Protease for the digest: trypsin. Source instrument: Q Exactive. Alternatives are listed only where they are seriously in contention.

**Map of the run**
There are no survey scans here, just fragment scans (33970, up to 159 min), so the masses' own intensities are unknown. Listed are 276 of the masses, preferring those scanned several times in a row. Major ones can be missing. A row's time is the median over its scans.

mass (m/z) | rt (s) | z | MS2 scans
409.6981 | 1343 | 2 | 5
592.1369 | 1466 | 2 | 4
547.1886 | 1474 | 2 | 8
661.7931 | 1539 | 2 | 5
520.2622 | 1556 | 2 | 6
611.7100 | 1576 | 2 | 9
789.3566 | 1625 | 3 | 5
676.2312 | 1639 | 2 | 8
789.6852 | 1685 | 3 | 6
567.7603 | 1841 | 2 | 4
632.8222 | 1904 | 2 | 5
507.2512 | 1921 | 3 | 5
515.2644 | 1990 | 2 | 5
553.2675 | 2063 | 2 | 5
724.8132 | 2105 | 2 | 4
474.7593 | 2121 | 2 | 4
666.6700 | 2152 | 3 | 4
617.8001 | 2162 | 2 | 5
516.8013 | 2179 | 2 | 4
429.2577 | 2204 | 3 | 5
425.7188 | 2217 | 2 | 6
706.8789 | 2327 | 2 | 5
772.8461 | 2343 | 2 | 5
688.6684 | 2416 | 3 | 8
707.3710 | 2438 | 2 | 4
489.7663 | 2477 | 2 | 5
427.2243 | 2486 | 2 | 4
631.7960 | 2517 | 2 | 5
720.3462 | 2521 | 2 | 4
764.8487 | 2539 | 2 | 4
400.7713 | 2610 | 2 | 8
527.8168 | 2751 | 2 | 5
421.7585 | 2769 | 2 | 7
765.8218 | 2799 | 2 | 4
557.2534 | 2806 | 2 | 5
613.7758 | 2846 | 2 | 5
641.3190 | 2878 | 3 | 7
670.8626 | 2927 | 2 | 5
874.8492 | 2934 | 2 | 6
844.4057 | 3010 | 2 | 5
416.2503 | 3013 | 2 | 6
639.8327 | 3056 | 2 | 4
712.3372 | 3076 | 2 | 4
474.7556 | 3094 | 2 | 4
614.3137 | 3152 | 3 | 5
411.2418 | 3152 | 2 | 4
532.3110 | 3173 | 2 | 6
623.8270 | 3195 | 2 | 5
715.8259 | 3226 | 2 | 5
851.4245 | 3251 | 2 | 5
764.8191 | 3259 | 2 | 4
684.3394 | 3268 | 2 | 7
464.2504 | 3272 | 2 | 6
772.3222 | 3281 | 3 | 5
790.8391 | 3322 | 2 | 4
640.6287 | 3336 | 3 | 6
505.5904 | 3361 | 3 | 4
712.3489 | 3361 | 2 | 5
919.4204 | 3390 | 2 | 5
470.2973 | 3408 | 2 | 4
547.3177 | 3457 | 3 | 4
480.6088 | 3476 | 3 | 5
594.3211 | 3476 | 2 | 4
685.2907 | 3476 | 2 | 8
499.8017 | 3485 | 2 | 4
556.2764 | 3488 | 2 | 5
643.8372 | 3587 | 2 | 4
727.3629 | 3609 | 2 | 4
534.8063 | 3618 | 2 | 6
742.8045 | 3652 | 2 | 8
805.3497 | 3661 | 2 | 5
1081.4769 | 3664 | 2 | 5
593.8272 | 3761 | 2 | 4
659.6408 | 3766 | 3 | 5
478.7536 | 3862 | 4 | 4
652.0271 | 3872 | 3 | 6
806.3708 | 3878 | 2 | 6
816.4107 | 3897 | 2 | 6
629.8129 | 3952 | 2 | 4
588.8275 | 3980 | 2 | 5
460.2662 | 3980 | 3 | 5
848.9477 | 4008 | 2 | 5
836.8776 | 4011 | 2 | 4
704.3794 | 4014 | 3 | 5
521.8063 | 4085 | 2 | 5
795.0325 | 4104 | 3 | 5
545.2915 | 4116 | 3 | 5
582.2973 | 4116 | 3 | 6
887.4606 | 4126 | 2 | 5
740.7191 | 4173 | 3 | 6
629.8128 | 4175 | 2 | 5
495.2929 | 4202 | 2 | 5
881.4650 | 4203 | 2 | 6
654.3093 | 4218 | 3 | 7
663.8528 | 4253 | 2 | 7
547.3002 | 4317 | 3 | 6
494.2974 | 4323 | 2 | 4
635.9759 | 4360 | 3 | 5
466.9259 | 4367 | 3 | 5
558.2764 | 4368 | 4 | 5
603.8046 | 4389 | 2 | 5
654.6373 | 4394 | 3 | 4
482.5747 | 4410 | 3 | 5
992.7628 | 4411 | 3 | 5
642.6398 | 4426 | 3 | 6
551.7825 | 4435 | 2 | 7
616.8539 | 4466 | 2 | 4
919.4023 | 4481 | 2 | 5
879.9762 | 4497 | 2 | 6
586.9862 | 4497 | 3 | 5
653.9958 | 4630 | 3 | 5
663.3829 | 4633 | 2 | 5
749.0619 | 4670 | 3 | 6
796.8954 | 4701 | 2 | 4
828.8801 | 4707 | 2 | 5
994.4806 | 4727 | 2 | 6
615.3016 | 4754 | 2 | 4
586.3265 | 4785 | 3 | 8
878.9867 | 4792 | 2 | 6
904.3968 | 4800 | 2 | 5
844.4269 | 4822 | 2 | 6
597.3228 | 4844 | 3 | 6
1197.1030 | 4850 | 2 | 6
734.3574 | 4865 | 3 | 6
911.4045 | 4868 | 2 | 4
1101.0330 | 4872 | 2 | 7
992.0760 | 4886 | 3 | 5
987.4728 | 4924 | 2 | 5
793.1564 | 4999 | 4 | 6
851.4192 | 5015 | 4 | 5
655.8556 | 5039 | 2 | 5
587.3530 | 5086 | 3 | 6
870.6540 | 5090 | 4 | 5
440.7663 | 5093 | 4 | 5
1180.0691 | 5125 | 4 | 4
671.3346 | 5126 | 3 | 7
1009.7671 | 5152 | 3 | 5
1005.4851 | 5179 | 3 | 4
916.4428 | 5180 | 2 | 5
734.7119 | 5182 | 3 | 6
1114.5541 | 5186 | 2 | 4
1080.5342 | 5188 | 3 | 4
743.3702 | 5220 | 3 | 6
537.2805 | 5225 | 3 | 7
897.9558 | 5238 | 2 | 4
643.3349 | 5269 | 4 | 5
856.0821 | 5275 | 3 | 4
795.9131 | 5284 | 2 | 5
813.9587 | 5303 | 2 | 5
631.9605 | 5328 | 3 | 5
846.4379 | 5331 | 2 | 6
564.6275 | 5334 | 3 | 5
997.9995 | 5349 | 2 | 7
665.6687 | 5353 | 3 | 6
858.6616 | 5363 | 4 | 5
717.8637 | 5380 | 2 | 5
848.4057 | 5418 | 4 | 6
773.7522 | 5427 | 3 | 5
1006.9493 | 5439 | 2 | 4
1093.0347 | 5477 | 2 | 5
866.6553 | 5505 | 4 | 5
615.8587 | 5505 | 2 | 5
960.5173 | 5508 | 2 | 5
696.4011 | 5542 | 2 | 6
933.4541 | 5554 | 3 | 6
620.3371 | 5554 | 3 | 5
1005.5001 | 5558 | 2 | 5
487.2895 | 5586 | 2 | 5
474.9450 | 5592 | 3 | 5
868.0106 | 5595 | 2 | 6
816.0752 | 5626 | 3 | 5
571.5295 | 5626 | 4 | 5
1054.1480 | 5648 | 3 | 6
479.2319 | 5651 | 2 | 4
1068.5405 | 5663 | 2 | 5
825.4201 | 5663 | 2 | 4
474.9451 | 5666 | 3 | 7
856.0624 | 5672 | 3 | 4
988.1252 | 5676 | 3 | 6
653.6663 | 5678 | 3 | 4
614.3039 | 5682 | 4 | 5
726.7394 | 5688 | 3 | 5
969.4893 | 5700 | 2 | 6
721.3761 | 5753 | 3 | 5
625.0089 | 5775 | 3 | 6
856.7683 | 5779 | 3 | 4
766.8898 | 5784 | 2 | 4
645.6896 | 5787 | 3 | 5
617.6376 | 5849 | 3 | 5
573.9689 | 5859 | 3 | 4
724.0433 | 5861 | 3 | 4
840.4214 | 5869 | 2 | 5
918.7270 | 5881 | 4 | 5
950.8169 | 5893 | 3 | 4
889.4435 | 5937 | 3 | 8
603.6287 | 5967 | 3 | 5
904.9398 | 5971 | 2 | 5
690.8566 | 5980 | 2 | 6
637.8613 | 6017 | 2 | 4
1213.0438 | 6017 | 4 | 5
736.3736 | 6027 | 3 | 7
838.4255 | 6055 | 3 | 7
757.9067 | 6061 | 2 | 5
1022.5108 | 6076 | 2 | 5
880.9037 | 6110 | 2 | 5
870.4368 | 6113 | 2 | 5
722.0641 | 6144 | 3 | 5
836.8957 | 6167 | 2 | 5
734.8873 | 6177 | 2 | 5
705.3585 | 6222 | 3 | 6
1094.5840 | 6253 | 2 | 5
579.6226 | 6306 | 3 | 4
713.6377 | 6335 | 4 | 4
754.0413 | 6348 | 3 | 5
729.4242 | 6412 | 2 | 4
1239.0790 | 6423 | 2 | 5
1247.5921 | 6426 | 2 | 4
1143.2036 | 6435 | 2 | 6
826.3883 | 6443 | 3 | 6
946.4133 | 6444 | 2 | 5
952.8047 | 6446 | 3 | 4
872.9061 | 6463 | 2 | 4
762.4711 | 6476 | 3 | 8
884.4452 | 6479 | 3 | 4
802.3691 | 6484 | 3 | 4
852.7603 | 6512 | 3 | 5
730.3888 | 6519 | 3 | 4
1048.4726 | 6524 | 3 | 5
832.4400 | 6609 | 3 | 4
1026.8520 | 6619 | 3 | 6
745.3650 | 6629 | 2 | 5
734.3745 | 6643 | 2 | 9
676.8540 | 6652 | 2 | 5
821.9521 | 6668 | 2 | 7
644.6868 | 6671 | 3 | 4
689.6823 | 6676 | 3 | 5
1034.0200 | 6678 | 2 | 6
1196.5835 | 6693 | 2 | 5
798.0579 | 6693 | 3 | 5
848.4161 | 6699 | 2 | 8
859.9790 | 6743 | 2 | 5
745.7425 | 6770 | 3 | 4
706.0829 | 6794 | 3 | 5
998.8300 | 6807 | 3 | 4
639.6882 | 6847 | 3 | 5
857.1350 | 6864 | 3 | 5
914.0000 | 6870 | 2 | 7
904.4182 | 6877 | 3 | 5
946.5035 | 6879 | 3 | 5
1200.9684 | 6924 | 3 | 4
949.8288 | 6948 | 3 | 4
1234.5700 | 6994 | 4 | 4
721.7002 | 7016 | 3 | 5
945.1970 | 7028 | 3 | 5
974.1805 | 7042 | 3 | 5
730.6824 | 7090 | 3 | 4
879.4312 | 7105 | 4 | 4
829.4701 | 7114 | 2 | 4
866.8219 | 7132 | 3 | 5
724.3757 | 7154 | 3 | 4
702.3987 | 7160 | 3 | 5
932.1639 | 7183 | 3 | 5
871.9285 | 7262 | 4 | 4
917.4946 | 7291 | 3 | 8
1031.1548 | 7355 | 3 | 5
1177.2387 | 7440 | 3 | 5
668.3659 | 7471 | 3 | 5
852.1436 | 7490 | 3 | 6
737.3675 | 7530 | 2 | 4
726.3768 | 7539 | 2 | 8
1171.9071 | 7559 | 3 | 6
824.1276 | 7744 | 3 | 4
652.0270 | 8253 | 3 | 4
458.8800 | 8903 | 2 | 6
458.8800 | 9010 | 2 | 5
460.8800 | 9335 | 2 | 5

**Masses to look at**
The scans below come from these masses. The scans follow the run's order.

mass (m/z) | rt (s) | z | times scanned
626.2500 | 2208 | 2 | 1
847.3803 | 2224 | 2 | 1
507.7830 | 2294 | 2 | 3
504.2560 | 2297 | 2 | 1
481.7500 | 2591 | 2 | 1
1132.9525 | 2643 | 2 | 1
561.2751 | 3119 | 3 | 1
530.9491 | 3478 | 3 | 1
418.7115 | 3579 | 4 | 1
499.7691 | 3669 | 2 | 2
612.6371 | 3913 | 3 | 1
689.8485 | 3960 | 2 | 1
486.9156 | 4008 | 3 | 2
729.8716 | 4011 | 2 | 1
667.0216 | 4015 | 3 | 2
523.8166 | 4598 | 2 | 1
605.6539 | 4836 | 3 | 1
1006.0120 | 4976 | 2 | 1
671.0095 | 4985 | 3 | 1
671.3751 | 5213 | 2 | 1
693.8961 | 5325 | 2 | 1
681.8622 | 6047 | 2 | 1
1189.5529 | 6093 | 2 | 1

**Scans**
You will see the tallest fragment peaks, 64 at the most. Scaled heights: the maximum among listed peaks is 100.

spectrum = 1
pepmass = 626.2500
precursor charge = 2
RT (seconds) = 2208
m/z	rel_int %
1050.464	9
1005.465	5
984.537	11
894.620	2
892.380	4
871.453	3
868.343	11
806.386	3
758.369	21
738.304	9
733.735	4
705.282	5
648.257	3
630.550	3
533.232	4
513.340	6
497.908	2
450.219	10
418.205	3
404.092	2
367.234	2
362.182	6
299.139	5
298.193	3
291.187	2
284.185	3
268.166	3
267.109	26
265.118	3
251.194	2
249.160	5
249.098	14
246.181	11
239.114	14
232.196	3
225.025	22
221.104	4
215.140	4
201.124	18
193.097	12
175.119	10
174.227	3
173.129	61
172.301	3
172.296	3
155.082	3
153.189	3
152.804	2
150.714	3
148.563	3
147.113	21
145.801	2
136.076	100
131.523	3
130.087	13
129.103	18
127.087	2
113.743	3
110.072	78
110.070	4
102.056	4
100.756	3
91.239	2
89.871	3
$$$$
Assignment: GYYYGDDQDR (fairly confident)
Peak annotations: 136.076 (Y immonium); 175.119 (y_1); 193.097 (a_2); 418.205 (y_3); 533.232 (y_4); 648.257 (y_5); 705.282 (y_6); 868.343 (y_7)

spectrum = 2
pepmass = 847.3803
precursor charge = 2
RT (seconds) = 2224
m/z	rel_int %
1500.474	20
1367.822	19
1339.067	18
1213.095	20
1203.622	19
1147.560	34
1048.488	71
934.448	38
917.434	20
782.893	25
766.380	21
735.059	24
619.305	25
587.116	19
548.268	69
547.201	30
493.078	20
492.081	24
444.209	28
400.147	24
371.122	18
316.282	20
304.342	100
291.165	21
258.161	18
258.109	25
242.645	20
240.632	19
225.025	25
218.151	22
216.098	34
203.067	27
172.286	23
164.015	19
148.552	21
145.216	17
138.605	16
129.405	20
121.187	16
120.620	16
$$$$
Assignment: DSSQEVNSDLASQDAK (fairly confident)
Peak annotations: 203.067 (b_2); 218.151 (y_2); 400.147 (b_4-H2O); 444.209 (y_4-NH3); 547.201 (b_5); 548.268 (y_5); 619.305 (y_6); 934.448 (y_9); 1048.488 (y_10); 1147.560 (y_11)

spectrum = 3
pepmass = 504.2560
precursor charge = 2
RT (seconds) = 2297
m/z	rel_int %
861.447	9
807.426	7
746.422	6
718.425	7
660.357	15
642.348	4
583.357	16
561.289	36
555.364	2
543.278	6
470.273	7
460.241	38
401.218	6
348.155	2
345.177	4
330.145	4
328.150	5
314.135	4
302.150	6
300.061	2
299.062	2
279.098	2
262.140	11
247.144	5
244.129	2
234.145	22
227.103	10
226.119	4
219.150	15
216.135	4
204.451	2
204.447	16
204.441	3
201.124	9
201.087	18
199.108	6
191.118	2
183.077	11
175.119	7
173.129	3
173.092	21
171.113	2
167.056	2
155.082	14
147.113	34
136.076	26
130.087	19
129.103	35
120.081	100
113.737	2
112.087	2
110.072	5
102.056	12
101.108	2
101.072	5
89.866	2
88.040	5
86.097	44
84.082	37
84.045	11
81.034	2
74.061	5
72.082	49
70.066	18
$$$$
Assignment: EAFVTPESK (confident)
Peak annotations: 70.066 (P immonium); 72.082 (V immonium); 74.061 (T immonium); 84.045 (E-H2O immonium); 84.082 (K-NH3 immonium); 101.108 (K immonium); 102.056 (a_1); 120.081 (F immonium); 129.103 (y_1-H2O); 130.087 (y_1-NH3); 147.113 (y_1); 171.113 (TP-CO internal); 173.092 (a_2); 173.129 (VT-CO internal); 183.077 (b_2-H2O); 199.108 (TP internal); 201.087 (b_2); 201.124 (VT internal); 216.135 (y_2-H2O); 219.150 (FV-CO internal); 227.103 (PE internal); 234.145 (y_2); 247.144 (FV internal); 314.135 (PES internal); 328.150 (TPE internal); 330.145 (b_3-H2O); 345.177 (y_3-H2O); 348.155 (b_3); 460.241 (y_4); 543.278 (y_5-H2O); 561.289 (y_5); 642.348 (y_6-H2O); 660.357 (y_6); 807.426 (y_7)

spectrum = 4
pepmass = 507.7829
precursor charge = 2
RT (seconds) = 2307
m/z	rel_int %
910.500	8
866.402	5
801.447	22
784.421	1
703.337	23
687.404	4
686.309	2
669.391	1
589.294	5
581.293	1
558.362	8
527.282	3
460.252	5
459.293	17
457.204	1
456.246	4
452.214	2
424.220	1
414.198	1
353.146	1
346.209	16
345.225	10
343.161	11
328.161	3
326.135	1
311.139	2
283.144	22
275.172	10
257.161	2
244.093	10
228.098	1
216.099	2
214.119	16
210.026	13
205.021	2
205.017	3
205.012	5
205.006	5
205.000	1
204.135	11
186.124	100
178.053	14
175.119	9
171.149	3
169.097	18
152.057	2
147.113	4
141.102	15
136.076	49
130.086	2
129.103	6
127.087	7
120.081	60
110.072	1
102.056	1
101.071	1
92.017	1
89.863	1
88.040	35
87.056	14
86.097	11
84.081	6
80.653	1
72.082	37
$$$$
Assignment: NVNEVIAAGK (confident)
Peak annotations: 72.082 (V immonium); 84.081 (K-NH3 immonium); 86.097 (L/I immonium); 87.056 (a_1); 102.056 (E immonium); 129.103 (y_1-H2O); 130.086 (y_1-NH3); 147.113 (y_1); 186.124 (a_2); 204.135 (y_2); 214.119 (b_2); 216.099 (NE-CO internal); 244.093 (NE internal); 257.161 (y_3-H2O); 275.172 (y_3); 311.139 (b_3-NH3); 328.161 (b_3); 343.161 (VNE internal); 346.209 (y_4); 456.246 (NEVI internal); 457.204 (b_4); 459.293 (y_5); 558.362 (y_6); 669.391 (y_7-H2O); 687.404 (y_7); 784.421 (y_8-NH3); 801.447 (y_8)

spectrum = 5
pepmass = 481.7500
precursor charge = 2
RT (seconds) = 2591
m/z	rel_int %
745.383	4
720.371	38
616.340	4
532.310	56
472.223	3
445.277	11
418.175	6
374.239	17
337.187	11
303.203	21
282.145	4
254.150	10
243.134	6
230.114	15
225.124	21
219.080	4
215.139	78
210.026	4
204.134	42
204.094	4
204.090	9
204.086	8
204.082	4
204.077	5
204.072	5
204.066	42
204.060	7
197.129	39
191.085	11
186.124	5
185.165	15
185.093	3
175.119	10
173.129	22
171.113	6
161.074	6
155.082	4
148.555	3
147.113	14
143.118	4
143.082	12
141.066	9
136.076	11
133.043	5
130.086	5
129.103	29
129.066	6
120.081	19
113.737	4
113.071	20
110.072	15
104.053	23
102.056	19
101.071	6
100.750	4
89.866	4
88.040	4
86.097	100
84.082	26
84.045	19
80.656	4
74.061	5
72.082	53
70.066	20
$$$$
Assignment: ELGMSAAVGK (fairly confident)
Peak annotations: 72.082 (V immonium); 84.045 (E-H2O immonium); 84.082 (K-NH3 immonium); 86.097 (L/I immonium); 102.056 (a_1); 104.053 (M immonium); 129.103 (y_1-H2O); 130.086 (y_1-NH3); 143.082 (AA internal); 143.118 (LG-CO internal); 147.113 (y_1); 171.113 (LG internal); 186.124 (y_2-H2O); 191.085 (MS-CO internal); 204.134 (y_2); 215.139 (a_2); 219.080 (MS internal); 225.124 (b_2-H2O); 230.114 (SAA internal); 243.134 (b_2); 282.145 (b_3-H2O); 303.203 (y_3); 374.239 (y_4); 445.277 (y_5); 532.310 (y_6); 720.371 (y_8)

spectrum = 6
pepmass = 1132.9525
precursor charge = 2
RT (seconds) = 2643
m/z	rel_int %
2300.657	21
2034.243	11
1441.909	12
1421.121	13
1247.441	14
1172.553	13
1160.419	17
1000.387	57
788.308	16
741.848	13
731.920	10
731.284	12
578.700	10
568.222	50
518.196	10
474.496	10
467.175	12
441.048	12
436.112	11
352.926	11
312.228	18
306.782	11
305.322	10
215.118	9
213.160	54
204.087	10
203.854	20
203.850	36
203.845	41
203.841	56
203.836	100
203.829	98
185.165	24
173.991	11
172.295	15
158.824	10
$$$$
Assignment: VIVC[+57.0215]SDDQTSC[+57.0215]PDGYTC[+57.0215]C[+57.0215]K (confident)
Peak annotations: 185.165 (a_2); 213.160 (b_2); 312.228 (b_3); 467.175 (y_3); 568.222 (y_4); 731.284 (y_5); 788.308 (y_6); 1000.387 (y_8); 1160.419 (y_9); 1247.441 (y_10)

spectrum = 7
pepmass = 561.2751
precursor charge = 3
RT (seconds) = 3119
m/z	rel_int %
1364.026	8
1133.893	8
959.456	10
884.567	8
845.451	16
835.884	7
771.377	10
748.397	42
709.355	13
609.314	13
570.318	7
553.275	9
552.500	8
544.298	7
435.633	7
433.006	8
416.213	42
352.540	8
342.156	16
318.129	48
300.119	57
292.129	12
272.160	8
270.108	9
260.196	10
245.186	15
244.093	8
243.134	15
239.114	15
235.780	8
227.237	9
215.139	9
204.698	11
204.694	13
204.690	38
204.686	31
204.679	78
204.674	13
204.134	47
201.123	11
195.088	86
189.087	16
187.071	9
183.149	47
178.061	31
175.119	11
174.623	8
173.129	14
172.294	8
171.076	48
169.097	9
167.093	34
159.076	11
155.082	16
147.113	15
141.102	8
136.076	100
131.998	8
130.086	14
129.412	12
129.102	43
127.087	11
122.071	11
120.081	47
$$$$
Assignment: GHFGPINSTAFHPDGK (confident)
Peak annotations: 120.081 (F immonium); 129.102 (y_1-H2O); 130.086 (y_1-NH3); 147.113 (y_1); 167.093 (a_2); 195.088 (b_2); 204.134 (y_2); 270.108 (PDG internal); 342.156 (b_3); 416.213 (y_4); 553.275 (y_5); 609.314 (b_6); 771.377 (y_7); 959.456 (y_9)

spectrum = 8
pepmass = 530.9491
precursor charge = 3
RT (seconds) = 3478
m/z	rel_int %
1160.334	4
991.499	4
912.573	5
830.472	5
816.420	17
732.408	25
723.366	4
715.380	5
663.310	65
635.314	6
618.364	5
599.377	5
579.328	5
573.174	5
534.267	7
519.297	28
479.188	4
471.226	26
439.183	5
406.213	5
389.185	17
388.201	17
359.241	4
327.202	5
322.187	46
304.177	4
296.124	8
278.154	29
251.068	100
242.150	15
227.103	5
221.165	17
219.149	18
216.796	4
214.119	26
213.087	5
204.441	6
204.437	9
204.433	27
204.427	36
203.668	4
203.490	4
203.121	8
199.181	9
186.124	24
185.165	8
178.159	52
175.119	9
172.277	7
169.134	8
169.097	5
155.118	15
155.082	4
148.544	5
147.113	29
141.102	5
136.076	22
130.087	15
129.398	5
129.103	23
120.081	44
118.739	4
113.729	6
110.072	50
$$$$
Assignment: ALHPDEPVNVIQMK (confident)
Peak annotations: 110.072 (H immonium); 129.103 (y_1-H2O); 130.087 (y_1-NH3); 147.113 (y_1); 278.154 (y_2); 304.177 (b_3-H2O); 322.187 (b_3); 327.202 (NVI internal); 388.201 (y_3-H2O); 389.185 (y_3-NH3); 406.213 (y_3); 439.183 (PDEP internal); 479.188 (HPDE internal); 519.297 (y_4); 534.267 (b_5); 618.364 (y_5); 635.314 (a_6); 663.310 (b_6); 715.380 (y_6-NH3); 732.408 (y_6)

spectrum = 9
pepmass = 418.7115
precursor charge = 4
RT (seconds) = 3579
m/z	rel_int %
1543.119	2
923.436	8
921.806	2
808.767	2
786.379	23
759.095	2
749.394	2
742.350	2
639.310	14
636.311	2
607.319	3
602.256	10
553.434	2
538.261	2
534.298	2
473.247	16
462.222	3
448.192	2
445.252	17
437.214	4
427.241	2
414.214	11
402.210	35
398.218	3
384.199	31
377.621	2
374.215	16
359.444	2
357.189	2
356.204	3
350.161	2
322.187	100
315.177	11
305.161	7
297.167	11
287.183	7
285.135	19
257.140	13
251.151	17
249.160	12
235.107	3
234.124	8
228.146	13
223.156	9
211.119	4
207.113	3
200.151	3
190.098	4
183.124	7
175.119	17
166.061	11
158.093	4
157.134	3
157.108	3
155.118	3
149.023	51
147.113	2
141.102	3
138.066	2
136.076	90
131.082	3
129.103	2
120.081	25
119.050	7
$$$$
Assignment: RASSAYIHFTTDFR (confident)
Peak annotations: 120.081 (F immonium); 136.076 (Y immonium); 157.108 (y_1-H2O); 158.093 (b_3++); 175.119 (y_1); 200.151 (a_2); 207.113 (AY-CO internal); 211.119 (b_2-NH3); 223.156 (IH-CO internal); 228.146 (b_2); 235.107 (AY internal); 251.151 (IH internal); 257.140 (HF-CO internal); 285.135 (HF internal); 287.183 (a_3); 297.167 (b_3-H2O); 305.161 (y_2-NH3); 315.177 (b_3); 322.187 (y_2); 374.215 (a_4); 384.199 (b_4-H2O); 398.218 (IHF internal); 402.210 (b_4); 414.214 (YIH internal); 437.214 (y_3); 445.252 (a_5); 462.222 (y_7++); 473.247 (b_5); 538.261 (y_4); 636.311 (b_6); 639.310 (y_5); 749.394 (b_7); 786.379 (y_6); 923.436 (y_7)

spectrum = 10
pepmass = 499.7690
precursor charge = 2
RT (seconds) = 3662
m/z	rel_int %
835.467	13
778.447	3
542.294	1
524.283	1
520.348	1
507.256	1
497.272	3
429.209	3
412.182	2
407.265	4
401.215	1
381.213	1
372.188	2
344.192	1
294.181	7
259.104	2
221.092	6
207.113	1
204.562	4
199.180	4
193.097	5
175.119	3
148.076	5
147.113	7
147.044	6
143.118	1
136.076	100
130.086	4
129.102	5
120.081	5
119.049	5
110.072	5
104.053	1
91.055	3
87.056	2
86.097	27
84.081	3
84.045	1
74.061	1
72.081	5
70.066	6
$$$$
Assignment: YGGSNLLFK (confident)
Peak annotations: 84.081 (K-NH3 immonium); 86.097 (L/I immonium); 87.056 (N immonium); 120.081 (F immonium); 129.102 (y_1-H2O); 130.086 (y_1-NH3); 136.076 (Y immonium); 147.113 (y_1); 193.097 (a_2); 221.092 (b_2); 259.104 (GSN internal); 294.181 (y_2); 372.188 (GSNL internal); 381.213 (y_7-NH3++); 407.265 (y_3); 520.348 (y_4); 778.447 (y_7); 835.467 (y_8)

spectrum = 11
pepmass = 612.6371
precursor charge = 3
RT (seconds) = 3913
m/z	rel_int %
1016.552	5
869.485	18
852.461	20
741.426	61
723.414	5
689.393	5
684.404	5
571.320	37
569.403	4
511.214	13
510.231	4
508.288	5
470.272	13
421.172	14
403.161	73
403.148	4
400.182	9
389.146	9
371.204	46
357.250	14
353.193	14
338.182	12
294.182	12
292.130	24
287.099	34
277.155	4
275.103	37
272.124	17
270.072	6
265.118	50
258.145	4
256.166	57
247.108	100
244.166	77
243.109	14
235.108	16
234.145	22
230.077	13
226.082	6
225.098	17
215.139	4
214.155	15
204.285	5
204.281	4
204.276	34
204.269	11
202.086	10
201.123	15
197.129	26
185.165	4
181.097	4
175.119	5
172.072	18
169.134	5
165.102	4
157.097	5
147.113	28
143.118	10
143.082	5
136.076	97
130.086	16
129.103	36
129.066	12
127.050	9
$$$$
Assignment: EYQLGNDFQGLTVHSK (confident)
Peak annotations: 129.103 (y_1-H2O); 130.086 (y_1-NH3); 136.076 (Y immonium); 147.113 (y_1); 172.072 (GN internal); 197.129 (LT-H2O internal); 201.123 (TV internal); 215.139 (LT internal); 225.098 (HS internal); 230.077 (ND internal); 234.145 (y_2); 265.118 (a_2); 275.103 (b_2-H2O); 277.155 (y_5-H2O++); 287.099 (GND internal); 292.130 (YQ internal); 338.182 (TVH internal); 353.193 (y_3-H2O); 371.204 (y_3); 400.182 (LGND internal); 403.161 (b_3-H2O); 421.172 (b_3); 470.272 (y_4); 571.320 (y_5); 684.404 (y_6); 723.414 (y_7-H2O); 741.426 (y_7); 852.461 (y_8-NH3); 869.485 (y_8); 1016.552 (y_9)

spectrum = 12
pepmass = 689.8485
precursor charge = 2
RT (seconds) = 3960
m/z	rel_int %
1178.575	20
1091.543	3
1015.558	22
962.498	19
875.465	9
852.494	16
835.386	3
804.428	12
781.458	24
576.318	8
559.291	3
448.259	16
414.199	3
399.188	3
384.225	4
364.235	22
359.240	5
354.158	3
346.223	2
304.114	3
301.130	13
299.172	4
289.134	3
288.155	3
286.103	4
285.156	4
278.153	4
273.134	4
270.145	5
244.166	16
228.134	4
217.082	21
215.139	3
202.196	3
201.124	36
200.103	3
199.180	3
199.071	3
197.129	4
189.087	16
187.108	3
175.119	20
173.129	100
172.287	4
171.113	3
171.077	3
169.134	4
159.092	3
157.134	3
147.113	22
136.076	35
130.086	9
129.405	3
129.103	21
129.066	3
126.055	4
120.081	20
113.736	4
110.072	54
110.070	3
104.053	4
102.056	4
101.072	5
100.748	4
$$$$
Assignment: SLSESADLQGLMK (confident)
Peak annotations: 101.072 (Q immonium); 102.056 (E immonium); 104.053 (M immonium); 129.103 (y_1-H2O); 130.086 (y_1-NH3); 147.113 (y_1); 173.129 (a_2); 201.124 (b_2); 270.145 (b_3-H2O); 278.153 (y_2); 286.103 (SES-H2O internal); 288.155 (b_3); 299.172 (LQG internal); 304.114 (SES internal); 399.188 (b_4-H2O); 414.199 (DLQG internal); 448.259 (y_4); 559.291 (y_5-NH3); 576.318 (y_5); 804.428 (y_7); 875.465 (y_8); 962.498 (y_9); 1091.543 (y_10); 1178.575 (y_11)
Likely interfering peptide: ILHYAPPLDLAR, 2+, precursor 689.90. Ions: 175.119 (y_1); 359.240 (y_3); 364.235 (b_3); 781.458 (y_7); 852.494 (y_8); 1015.558 (y_9)

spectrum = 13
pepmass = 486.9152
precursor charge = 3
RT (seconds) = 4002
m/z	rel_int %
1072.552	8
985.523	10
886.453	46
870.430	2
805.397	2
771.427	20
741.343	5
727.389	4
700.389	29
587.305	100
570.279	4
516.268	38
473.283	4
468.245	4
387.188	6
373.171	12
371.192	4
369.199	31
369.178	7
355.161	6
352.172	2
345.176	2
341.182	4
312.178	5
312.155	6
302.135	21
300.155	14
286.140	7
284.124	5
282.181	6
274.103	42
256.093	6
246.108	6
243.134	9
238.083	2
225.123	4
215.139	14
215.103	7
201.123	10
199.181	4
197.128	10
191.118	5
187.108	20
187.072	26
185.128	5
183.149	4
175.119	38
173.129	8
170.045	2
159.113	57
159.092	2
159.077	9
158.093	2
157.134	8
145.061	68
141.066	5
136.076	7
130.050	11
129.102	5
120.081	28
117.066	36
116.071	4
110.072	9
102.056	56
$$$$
Assignment: SGQ[+0.9840]LSVDAIAFGHR (confident)
Peak annotations: 110.072 (H immonium); 117.066 (a_2); 120.081 (F immonium); 145.061 (b_2); 157.134 (AI-CO internal); 158.093 (y_1-NH3); 159.077 (GQ[+0.9840]-CO internal); 159.113 (SV-CO internal); 173.129 (LS-CO internal); 175.119 (y_1); 185.128 (AI internal); 187.072 (GQ[+0.9840] internal); 187.108 (SV internal); 201.123 (LS internal); 215.103 (VD internal); 215.139 (Q[+0.9840]L-CO internal); 243.134 (Q[+0.9840]L internal); 246.108 (a_3); 256.093 (b_3-H2O); 274.103 (b_3); 284.124 (SVD-H2O internal); 286.140 (VDA internal); 300.155 (GQ[+0.9840]L internal); 302.135 (SVD internal); 312.178 (y_2); 352.172 (y_3-NH3); 369.178 (b_4-H2O); 369.199 (y_3); 371.192 (DAIA internal); 373.171 (SVDA internal); 387.188 (b_4); 516.268 (y_4); 570.279 (y_5-NH3); 587.305 (y_5); 700.389 (y_6); 741.343 (b_8-H2O); 771.427 (y_7); 886.453 (y_8); 985.523 (y_9); 1072.552 (y_10)

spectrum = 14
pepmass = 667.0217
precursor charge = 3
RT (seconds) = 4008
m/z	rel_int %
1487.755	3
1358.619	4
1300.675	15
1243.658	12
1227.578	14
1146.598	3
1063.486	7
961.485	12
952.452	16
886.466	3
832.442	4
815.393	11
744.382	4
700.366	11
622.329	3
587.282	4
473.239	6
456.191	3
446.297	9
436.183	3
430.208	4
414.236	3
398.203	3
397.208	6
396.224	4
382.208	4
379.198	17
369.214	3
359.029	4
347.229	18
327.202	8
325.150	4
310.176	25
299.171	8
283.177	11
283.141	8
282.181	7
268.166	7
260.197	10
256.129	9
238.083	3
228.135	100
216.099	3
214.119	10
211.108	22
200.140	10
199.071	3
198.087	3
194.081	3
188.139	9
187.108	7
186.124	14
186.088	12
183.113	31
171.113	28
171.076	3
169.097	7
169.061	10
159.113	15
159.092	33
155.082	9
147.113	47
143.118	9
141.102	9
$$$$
Assignment: unidentified

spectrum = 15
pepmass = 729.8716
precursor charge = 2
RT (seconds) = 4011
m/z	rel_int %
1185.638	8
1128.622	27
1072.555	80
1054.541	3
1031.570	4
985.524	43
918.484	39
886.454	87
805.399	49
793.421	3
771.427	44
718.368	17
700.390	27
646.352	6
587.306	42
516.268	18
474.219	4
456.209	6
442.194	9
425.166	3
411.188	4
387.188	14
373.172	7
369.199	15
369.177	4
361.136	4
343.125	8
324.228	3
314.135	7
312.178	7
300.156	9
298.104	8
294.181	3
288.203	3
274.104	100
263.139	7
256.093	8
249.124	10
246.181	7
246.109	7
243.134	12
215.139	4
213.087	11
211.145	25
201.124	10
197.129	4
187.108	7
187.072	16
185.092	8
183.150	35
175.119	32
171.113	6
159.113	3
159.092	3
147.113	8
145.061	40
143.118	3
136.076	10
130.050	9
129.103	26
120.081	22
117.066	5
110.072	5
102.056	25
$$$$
The same neutral mass as scan 13, in a different charge state and at about the same time. Recurring here: scan 13's y_3, y_4, y_5, y_6, y_7, y_8, y_9 and y_10.
Assignment: SGQ[+0.9840]LSVDAIAFGHR (confident)
Peak annotations: 110.072 (H immonium); 117.066 (a_2); 120.081 (F immonium); 145.061 (b_2); 159.113 (SV-CO internal); 175.119 (y_1); 187.072 (GQ[+0.9840] internal); 187.108 (SV internal); 201.124 (LS internal); 215.139 (Q[+0.9840]L-CO internal); 243.134 (Q[+0.9840]L internal); 246.109 (a_3); 256.093 (b_3-H2O); 274.104 (b_3); 300.156 (GQ[+0.9840]L internal); 312.178 (y_2); 369.177 (b_4-H2O); 369.199 (y_3); 373.172 (SVDA internal); 387.188 (b_4); 456.209 (b_5-H2O); 474.219 (b_5); 516.268 (y_4); 587.306 (y_5); 700.390 (y_6); 771.427 (y_7); 886.454 (y_8); 985.524 (y_9); 1054.541 (y_10-H2O); 1072.555 (y_10); 1185.638 (y_11)

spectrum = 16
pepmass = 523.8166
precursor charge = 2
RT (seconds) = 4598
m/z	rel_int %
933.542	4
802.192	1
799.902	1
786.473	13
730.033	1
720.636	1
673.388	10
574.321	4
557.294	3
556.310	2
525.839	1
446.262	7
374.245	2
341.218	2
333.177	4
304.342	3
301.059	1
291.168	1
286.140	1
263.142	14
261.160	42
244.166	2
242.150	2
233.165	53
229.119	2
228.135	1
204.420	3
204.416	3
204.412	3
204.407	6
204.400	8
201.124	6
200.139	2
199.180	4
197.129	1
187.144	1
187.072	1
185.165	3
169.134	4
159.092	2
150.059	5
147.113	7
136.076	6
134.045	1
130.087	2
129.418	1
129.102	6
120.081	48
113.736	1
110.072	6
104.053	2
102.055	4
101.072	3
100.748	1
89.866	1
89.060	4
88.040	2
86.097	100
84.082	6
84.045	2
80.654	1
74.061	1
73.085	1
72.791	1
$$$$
Assignment: LFLVQLGEK (confident)
Peak annotations: 84.045 (E-H2O immonium); 84.082 (K-NH3 immonium); 86.097 (L/I immonium); 101.072 (Q immonium); 102.055 (E immonium); 120.081 (F immonium); 129.102 (y_1-H2O); 130.087 (y_1-NH3); 147.113 (y_1); 187.072 (GE internal); 200.139 (VQ-CO internal); 228.135 (VQ internal); 233.165 (a_2); 242.150 (QL internal); 261.160 (b_2); 333.177 (y_3); 341.218 (LVQ internal); 374.245 (b_3); 446.262 (y_4); 556.310 (y_5-H2O); 557.294 (y_5-NH3); 574.321 (y_5); 673.388 (y_6); 786.473 (y_7); 933.542 (y_8)

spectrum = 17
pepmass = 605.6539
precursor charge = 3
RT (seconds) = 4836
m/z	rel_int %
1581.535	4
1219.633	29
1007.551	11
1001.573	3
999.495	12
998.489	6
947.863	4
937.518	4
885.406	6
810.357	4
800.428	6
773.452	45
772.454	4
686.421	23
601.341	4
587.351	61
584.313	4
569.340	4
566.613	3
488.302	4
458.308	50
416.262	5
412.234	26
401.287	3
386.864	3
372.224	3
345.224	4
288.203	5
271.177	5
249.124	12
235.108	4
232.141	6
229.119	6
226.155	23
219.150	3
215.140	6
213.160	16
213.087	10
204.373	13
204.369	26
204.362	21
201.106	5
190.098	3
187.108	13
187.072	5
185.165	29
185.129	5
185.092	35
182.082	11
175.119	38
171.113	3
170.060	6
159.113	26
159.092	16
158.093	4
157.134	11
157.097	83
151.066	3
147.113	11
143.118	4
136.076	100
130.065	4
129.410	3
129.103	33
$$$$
Assignment: SPPKWPDAYSVEGILR (confident)
Peak annotations: 136.076 (Y immonium); 143.118 (GI-CO internal); 157.097 (a_2); 158.093 (y_1-NH3); 159.092 (W immonium); 159.113 (SV-CO internal); 171.113 (GI internal); 175.119 (y_1); 185.092 (b_2); 187.072 (DA internal); 187.108 (SV internal); 213.087 (PD internal); 226.155 (PK internal); 229.119 (VE internal); 235.108 (AY internal); 271.177 (y_2-NH3); 288.203 (y_2); 401.287 (y_3); 412.234 (PKW internal); 458.308 (y_4); 569.340 (y_5-H2O); 587.351 (y_5); 686.421 (y_6); 773.452 (y_7); 1007.551 (y_9); 1219.633 (y_11)

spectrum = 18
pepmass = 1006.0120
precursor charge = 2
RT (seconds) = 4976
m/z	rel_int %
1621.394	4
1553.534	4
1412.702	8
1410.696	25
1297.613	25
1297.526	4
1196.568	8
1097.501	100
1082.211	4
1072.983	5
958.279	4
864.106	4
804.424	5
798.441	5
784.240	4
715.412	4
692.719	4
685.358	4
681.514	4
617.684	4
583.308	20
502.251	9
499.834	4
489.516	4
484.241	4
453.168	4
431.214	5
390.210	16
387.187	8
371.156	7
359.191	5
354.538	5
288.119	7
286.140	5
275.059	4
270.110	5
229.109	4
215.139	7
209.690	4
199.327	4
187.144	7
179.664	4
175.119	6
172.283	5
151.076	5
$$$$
Assignment: TITDAVITVPAYFNDSQR (confident)
Peak annotations: 175.119 (y_1); 187.144 (a_2); 215.139 (b_2); 270.110 (TDA-H2O internal); 286.140 (DAV internal); 288.119 (TDA internal); 387.187 (TDAV internal); 390.210 (y_3); 431.214 (b_4); 484.241 (b_5-H2O); 502.251 (b_5); 583.308 (b_6-H2O); 1097.501 (y_9); 1196.568 (y_10); 1297.613 (y_11); 1410.696 (y_12)

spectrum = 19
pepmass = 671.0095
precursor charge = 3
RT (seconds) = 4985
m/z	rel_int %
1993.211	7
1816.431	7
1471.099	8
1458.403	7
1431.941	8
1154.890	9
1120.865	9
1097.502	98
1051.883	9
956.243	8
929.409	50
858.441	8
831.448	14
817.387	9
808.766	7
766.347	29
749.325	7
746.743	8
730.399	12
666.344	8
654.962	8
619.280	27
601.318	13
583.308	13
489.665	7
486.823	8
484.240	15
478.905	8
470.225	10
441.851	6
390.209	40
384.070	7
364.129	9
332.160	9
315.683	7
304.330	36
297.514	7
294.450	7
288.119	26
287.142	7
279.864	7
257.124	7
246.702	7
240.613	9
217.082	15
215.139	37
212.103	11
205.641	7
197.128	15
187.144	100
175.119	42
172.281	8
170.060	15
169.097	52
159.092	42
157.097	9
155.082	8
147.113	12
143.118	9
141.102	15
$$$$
The same neutral mass as scan 18, at another charge and at about the same time. The peaks in common include that scan's b_2, y_1, y_3 and y_9.
Assignment: TITDAVITVPAYFNDSQR (fairly confident)
Peak annotations: 141.102 (PA-CO internal); 169.097 (PA internal); 175.119 (y_1); 187.144 (a_2); 197.128 (b_2-H2O); 215.139 (b_2); 217.082 (TD internal); 288.119 (TDA internal); 332.160 (PAY internal); 390.209 (y_3); 484.240 (b_5-H2O); 583.308 (b_6-H2O); 601.318 (b_6); 619.280 (y_5); 749.325 (y_6-NH3); 766.347 (y_6); 929.409 (y_7); 1097.502 (y_9)

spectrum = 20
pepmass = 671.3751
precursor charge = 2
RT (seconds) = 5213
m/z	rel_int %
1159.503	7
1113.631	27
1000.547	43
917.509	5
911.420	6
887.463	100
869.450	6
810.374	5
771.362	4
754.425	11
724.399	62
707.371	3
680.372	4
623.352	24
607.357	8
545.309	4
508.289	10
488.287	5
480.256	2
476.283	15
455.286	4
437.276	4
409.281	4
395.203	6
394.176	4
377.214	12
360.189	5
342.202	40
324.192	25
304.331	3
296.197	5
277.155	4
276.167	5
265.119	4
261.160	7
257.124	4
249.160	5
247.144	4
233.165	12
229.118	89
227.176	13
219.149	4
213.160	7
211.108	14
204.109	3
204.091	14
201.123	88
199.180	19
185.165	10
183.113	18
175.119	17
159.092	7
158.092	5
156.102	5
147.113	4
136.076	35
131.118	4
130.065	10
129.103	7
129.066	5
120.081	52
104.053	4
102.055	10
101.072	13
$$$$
Assignment: EVLLYTFVTTR (confident)
Peak annotations: 102.055 (a_1); 120.081 (F immonium); 136.076 (Y immonium); 158.092 (y_1-NH3); 175.119 (y_1); 185.165 (VL-CO internal); 199.180 (LL-CO internal); 201.123 (a_2); 211.108 (b_2-H2O); 213.160 (VL internal); 219.149 (FV-CO internal); 227.176 (LL internal); 229.118 (b_2); 247.144 (FV internal); 249.160 (LY-CO internal); 265.119 (YT internal); 276.167 (y_2); 277.155 (LY internal); 324.192 (b_3-H2O); 342.202 (b_3); 360.189 (y_3-NH3); 377.214 (y_3); 437.276 (b_4-H2O); 455.286 (b_4); 476.283 (y_4); 623.352 (y_5); 707.371 (y_6-NH3); 724.399 (y_6); 869.450 (y_7-H2O); 887.463 (y_7); 1000.547 (y_8); 1113.631 (y_9)
Likely interfering peptide: GAQAAIVVYDITSQDTFGR, 3+, precursor 671.34. Ions: 129.066 (b_2); 257.124 (b_3); 480.256 (y_4); 810.374 (y_7); 911.420 (y_8)

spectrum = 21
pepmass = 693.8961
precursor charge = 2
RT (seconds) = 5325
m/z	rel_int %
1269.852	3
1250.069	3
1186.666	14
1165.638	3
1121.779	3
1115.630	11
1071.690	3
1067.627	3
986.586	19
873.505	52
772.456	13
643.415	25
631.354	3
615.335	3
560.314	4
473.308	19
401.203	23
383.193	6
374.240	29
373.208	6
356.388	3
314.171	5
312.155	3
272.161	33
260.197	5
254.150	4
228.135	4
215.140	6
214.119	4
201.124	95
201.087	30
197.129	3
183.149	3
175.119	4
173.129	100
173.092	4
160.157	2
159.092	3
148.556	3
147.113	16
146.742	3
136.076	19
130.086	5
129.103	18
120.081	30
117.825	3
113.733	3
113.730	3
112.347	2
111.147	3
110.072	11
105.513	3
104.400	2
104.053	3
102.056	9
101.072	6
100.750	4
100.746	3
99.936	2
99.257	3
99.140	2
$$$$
Assignment: SLAEITEGLVNLK (confident)
Peak annotations: 102.056 (E immonium); 129.103 (y_1-H2O); 130.086 (y_1-NH3); 147.113 (y_1); 173.092 (AE-CO internal); 173.129 (a_2); 197.129 (IT-H2O internal); 201.087 (AE internal); 201.124 (b_2); 214.119 (VN internal); 215.140 (IT internal); 228.135 (NL internal); 254.150 (b_3-H2O); 260.197 (y_2); 272.161 (b_3); 314.171 (LAE internal); 373.208 (a_4); 374.240 (y_3); 383.193 (b_4-H2O); 401.203 (b_4); 473.308 (y_4); 615.335 (b_6); 643.415 (y_6); 772.456 (y_7); 873.505 (y_8); 986.586 (y_9); 1115.630 (y_10); 1186.666 (y_11)

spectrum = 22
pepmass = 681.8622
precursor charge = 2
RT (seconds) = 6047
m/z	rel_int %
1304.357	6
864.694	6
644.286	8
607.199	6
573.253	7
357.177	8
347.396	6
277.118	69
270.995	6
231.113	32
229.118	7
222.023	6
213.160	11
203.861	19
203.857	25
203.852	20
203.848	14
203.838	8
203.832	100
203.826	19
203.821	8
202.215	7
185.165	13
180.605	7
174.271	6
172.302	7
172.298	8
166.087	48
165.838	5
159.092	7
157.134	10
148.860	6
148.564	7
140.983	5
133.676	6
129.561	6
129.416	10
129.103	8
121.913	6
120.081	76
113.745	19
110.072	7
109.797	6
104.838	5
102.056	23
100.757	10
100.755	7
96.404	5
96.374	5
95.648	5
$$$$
Assignment: not identified

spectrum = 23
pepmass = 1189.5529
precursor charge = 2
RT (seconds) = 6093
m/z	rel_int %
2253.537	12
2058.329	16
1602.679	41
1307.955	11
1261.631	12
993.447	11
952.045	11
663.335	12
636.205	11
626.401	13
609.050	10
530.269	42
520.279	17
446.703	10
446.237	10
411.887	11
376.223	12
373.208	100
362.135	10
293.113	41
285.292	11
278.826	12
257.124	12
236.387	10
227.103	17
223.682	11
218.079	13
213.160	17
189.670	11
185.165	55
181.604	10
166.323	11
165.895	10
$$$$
Assignment: VIYESAIC[+57.0215]C[+57.0215]DYLEELFPEK (fairly confident)
Peak annotations: 185.165 (a_2); 213.160 (b_2); 227.103 (PE internal); 293.113 (YE internal); 373.208 (y_3); 376.223 (b_3); 520.279 (y_4); 663.335 (b_6); 1602.679 (y_12)

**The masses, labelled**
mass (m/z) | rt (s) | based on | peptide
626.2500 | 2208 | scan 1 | GYYYGDDQDR
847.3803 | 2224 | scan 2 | DSSQEVNSDLASQDAK
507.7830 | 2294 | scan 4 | NVNEVIAAGK
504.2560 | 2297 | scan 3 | EAFVTPESK
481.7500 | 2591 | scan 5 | ELGMSAAVGK
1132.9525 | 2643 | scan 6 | VIVC[+57.0215]SDDQTSC[+57.0215]PDGYTC[+57.0215]C[+57.0215]K
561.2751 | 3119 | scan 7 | GHFGPINSTAFHPDGK
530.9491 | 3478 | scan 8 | ALHPDEPVNVIQMK
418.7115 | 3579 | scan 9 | RASSAYIHFTTDFR
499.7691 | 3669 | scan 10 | YGGSNLLFK
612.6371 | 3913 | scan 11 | EYQLGNDFQGLTVHSK
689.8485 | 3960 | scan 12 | SLSESADLQGLMK
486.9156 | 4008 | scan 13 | SGQ[+0.9840]LSVDAIAFGHR
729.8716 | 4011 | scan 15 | SGQ[+0.9840]LSVDAIAFGHR
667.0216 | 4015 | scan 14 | not assigned
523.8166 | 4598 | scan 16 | LFLVQLGEK
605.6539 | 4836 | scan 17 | SPPKWPDAYSVEGILR
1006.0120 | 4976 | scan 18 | TITDAVITVPAYFNDSQR
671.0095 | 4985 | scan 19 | TITDAVITVPAYFNDSQR
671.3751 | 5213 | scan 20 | EVLLYTFVTTR
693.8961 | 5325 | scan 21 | SLAEITEGLVNLK
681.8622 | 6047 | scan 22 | not assigned
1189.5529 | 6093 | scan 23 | VIYESAIC[+57.0215]C[+57.0215]DYLEELFPEK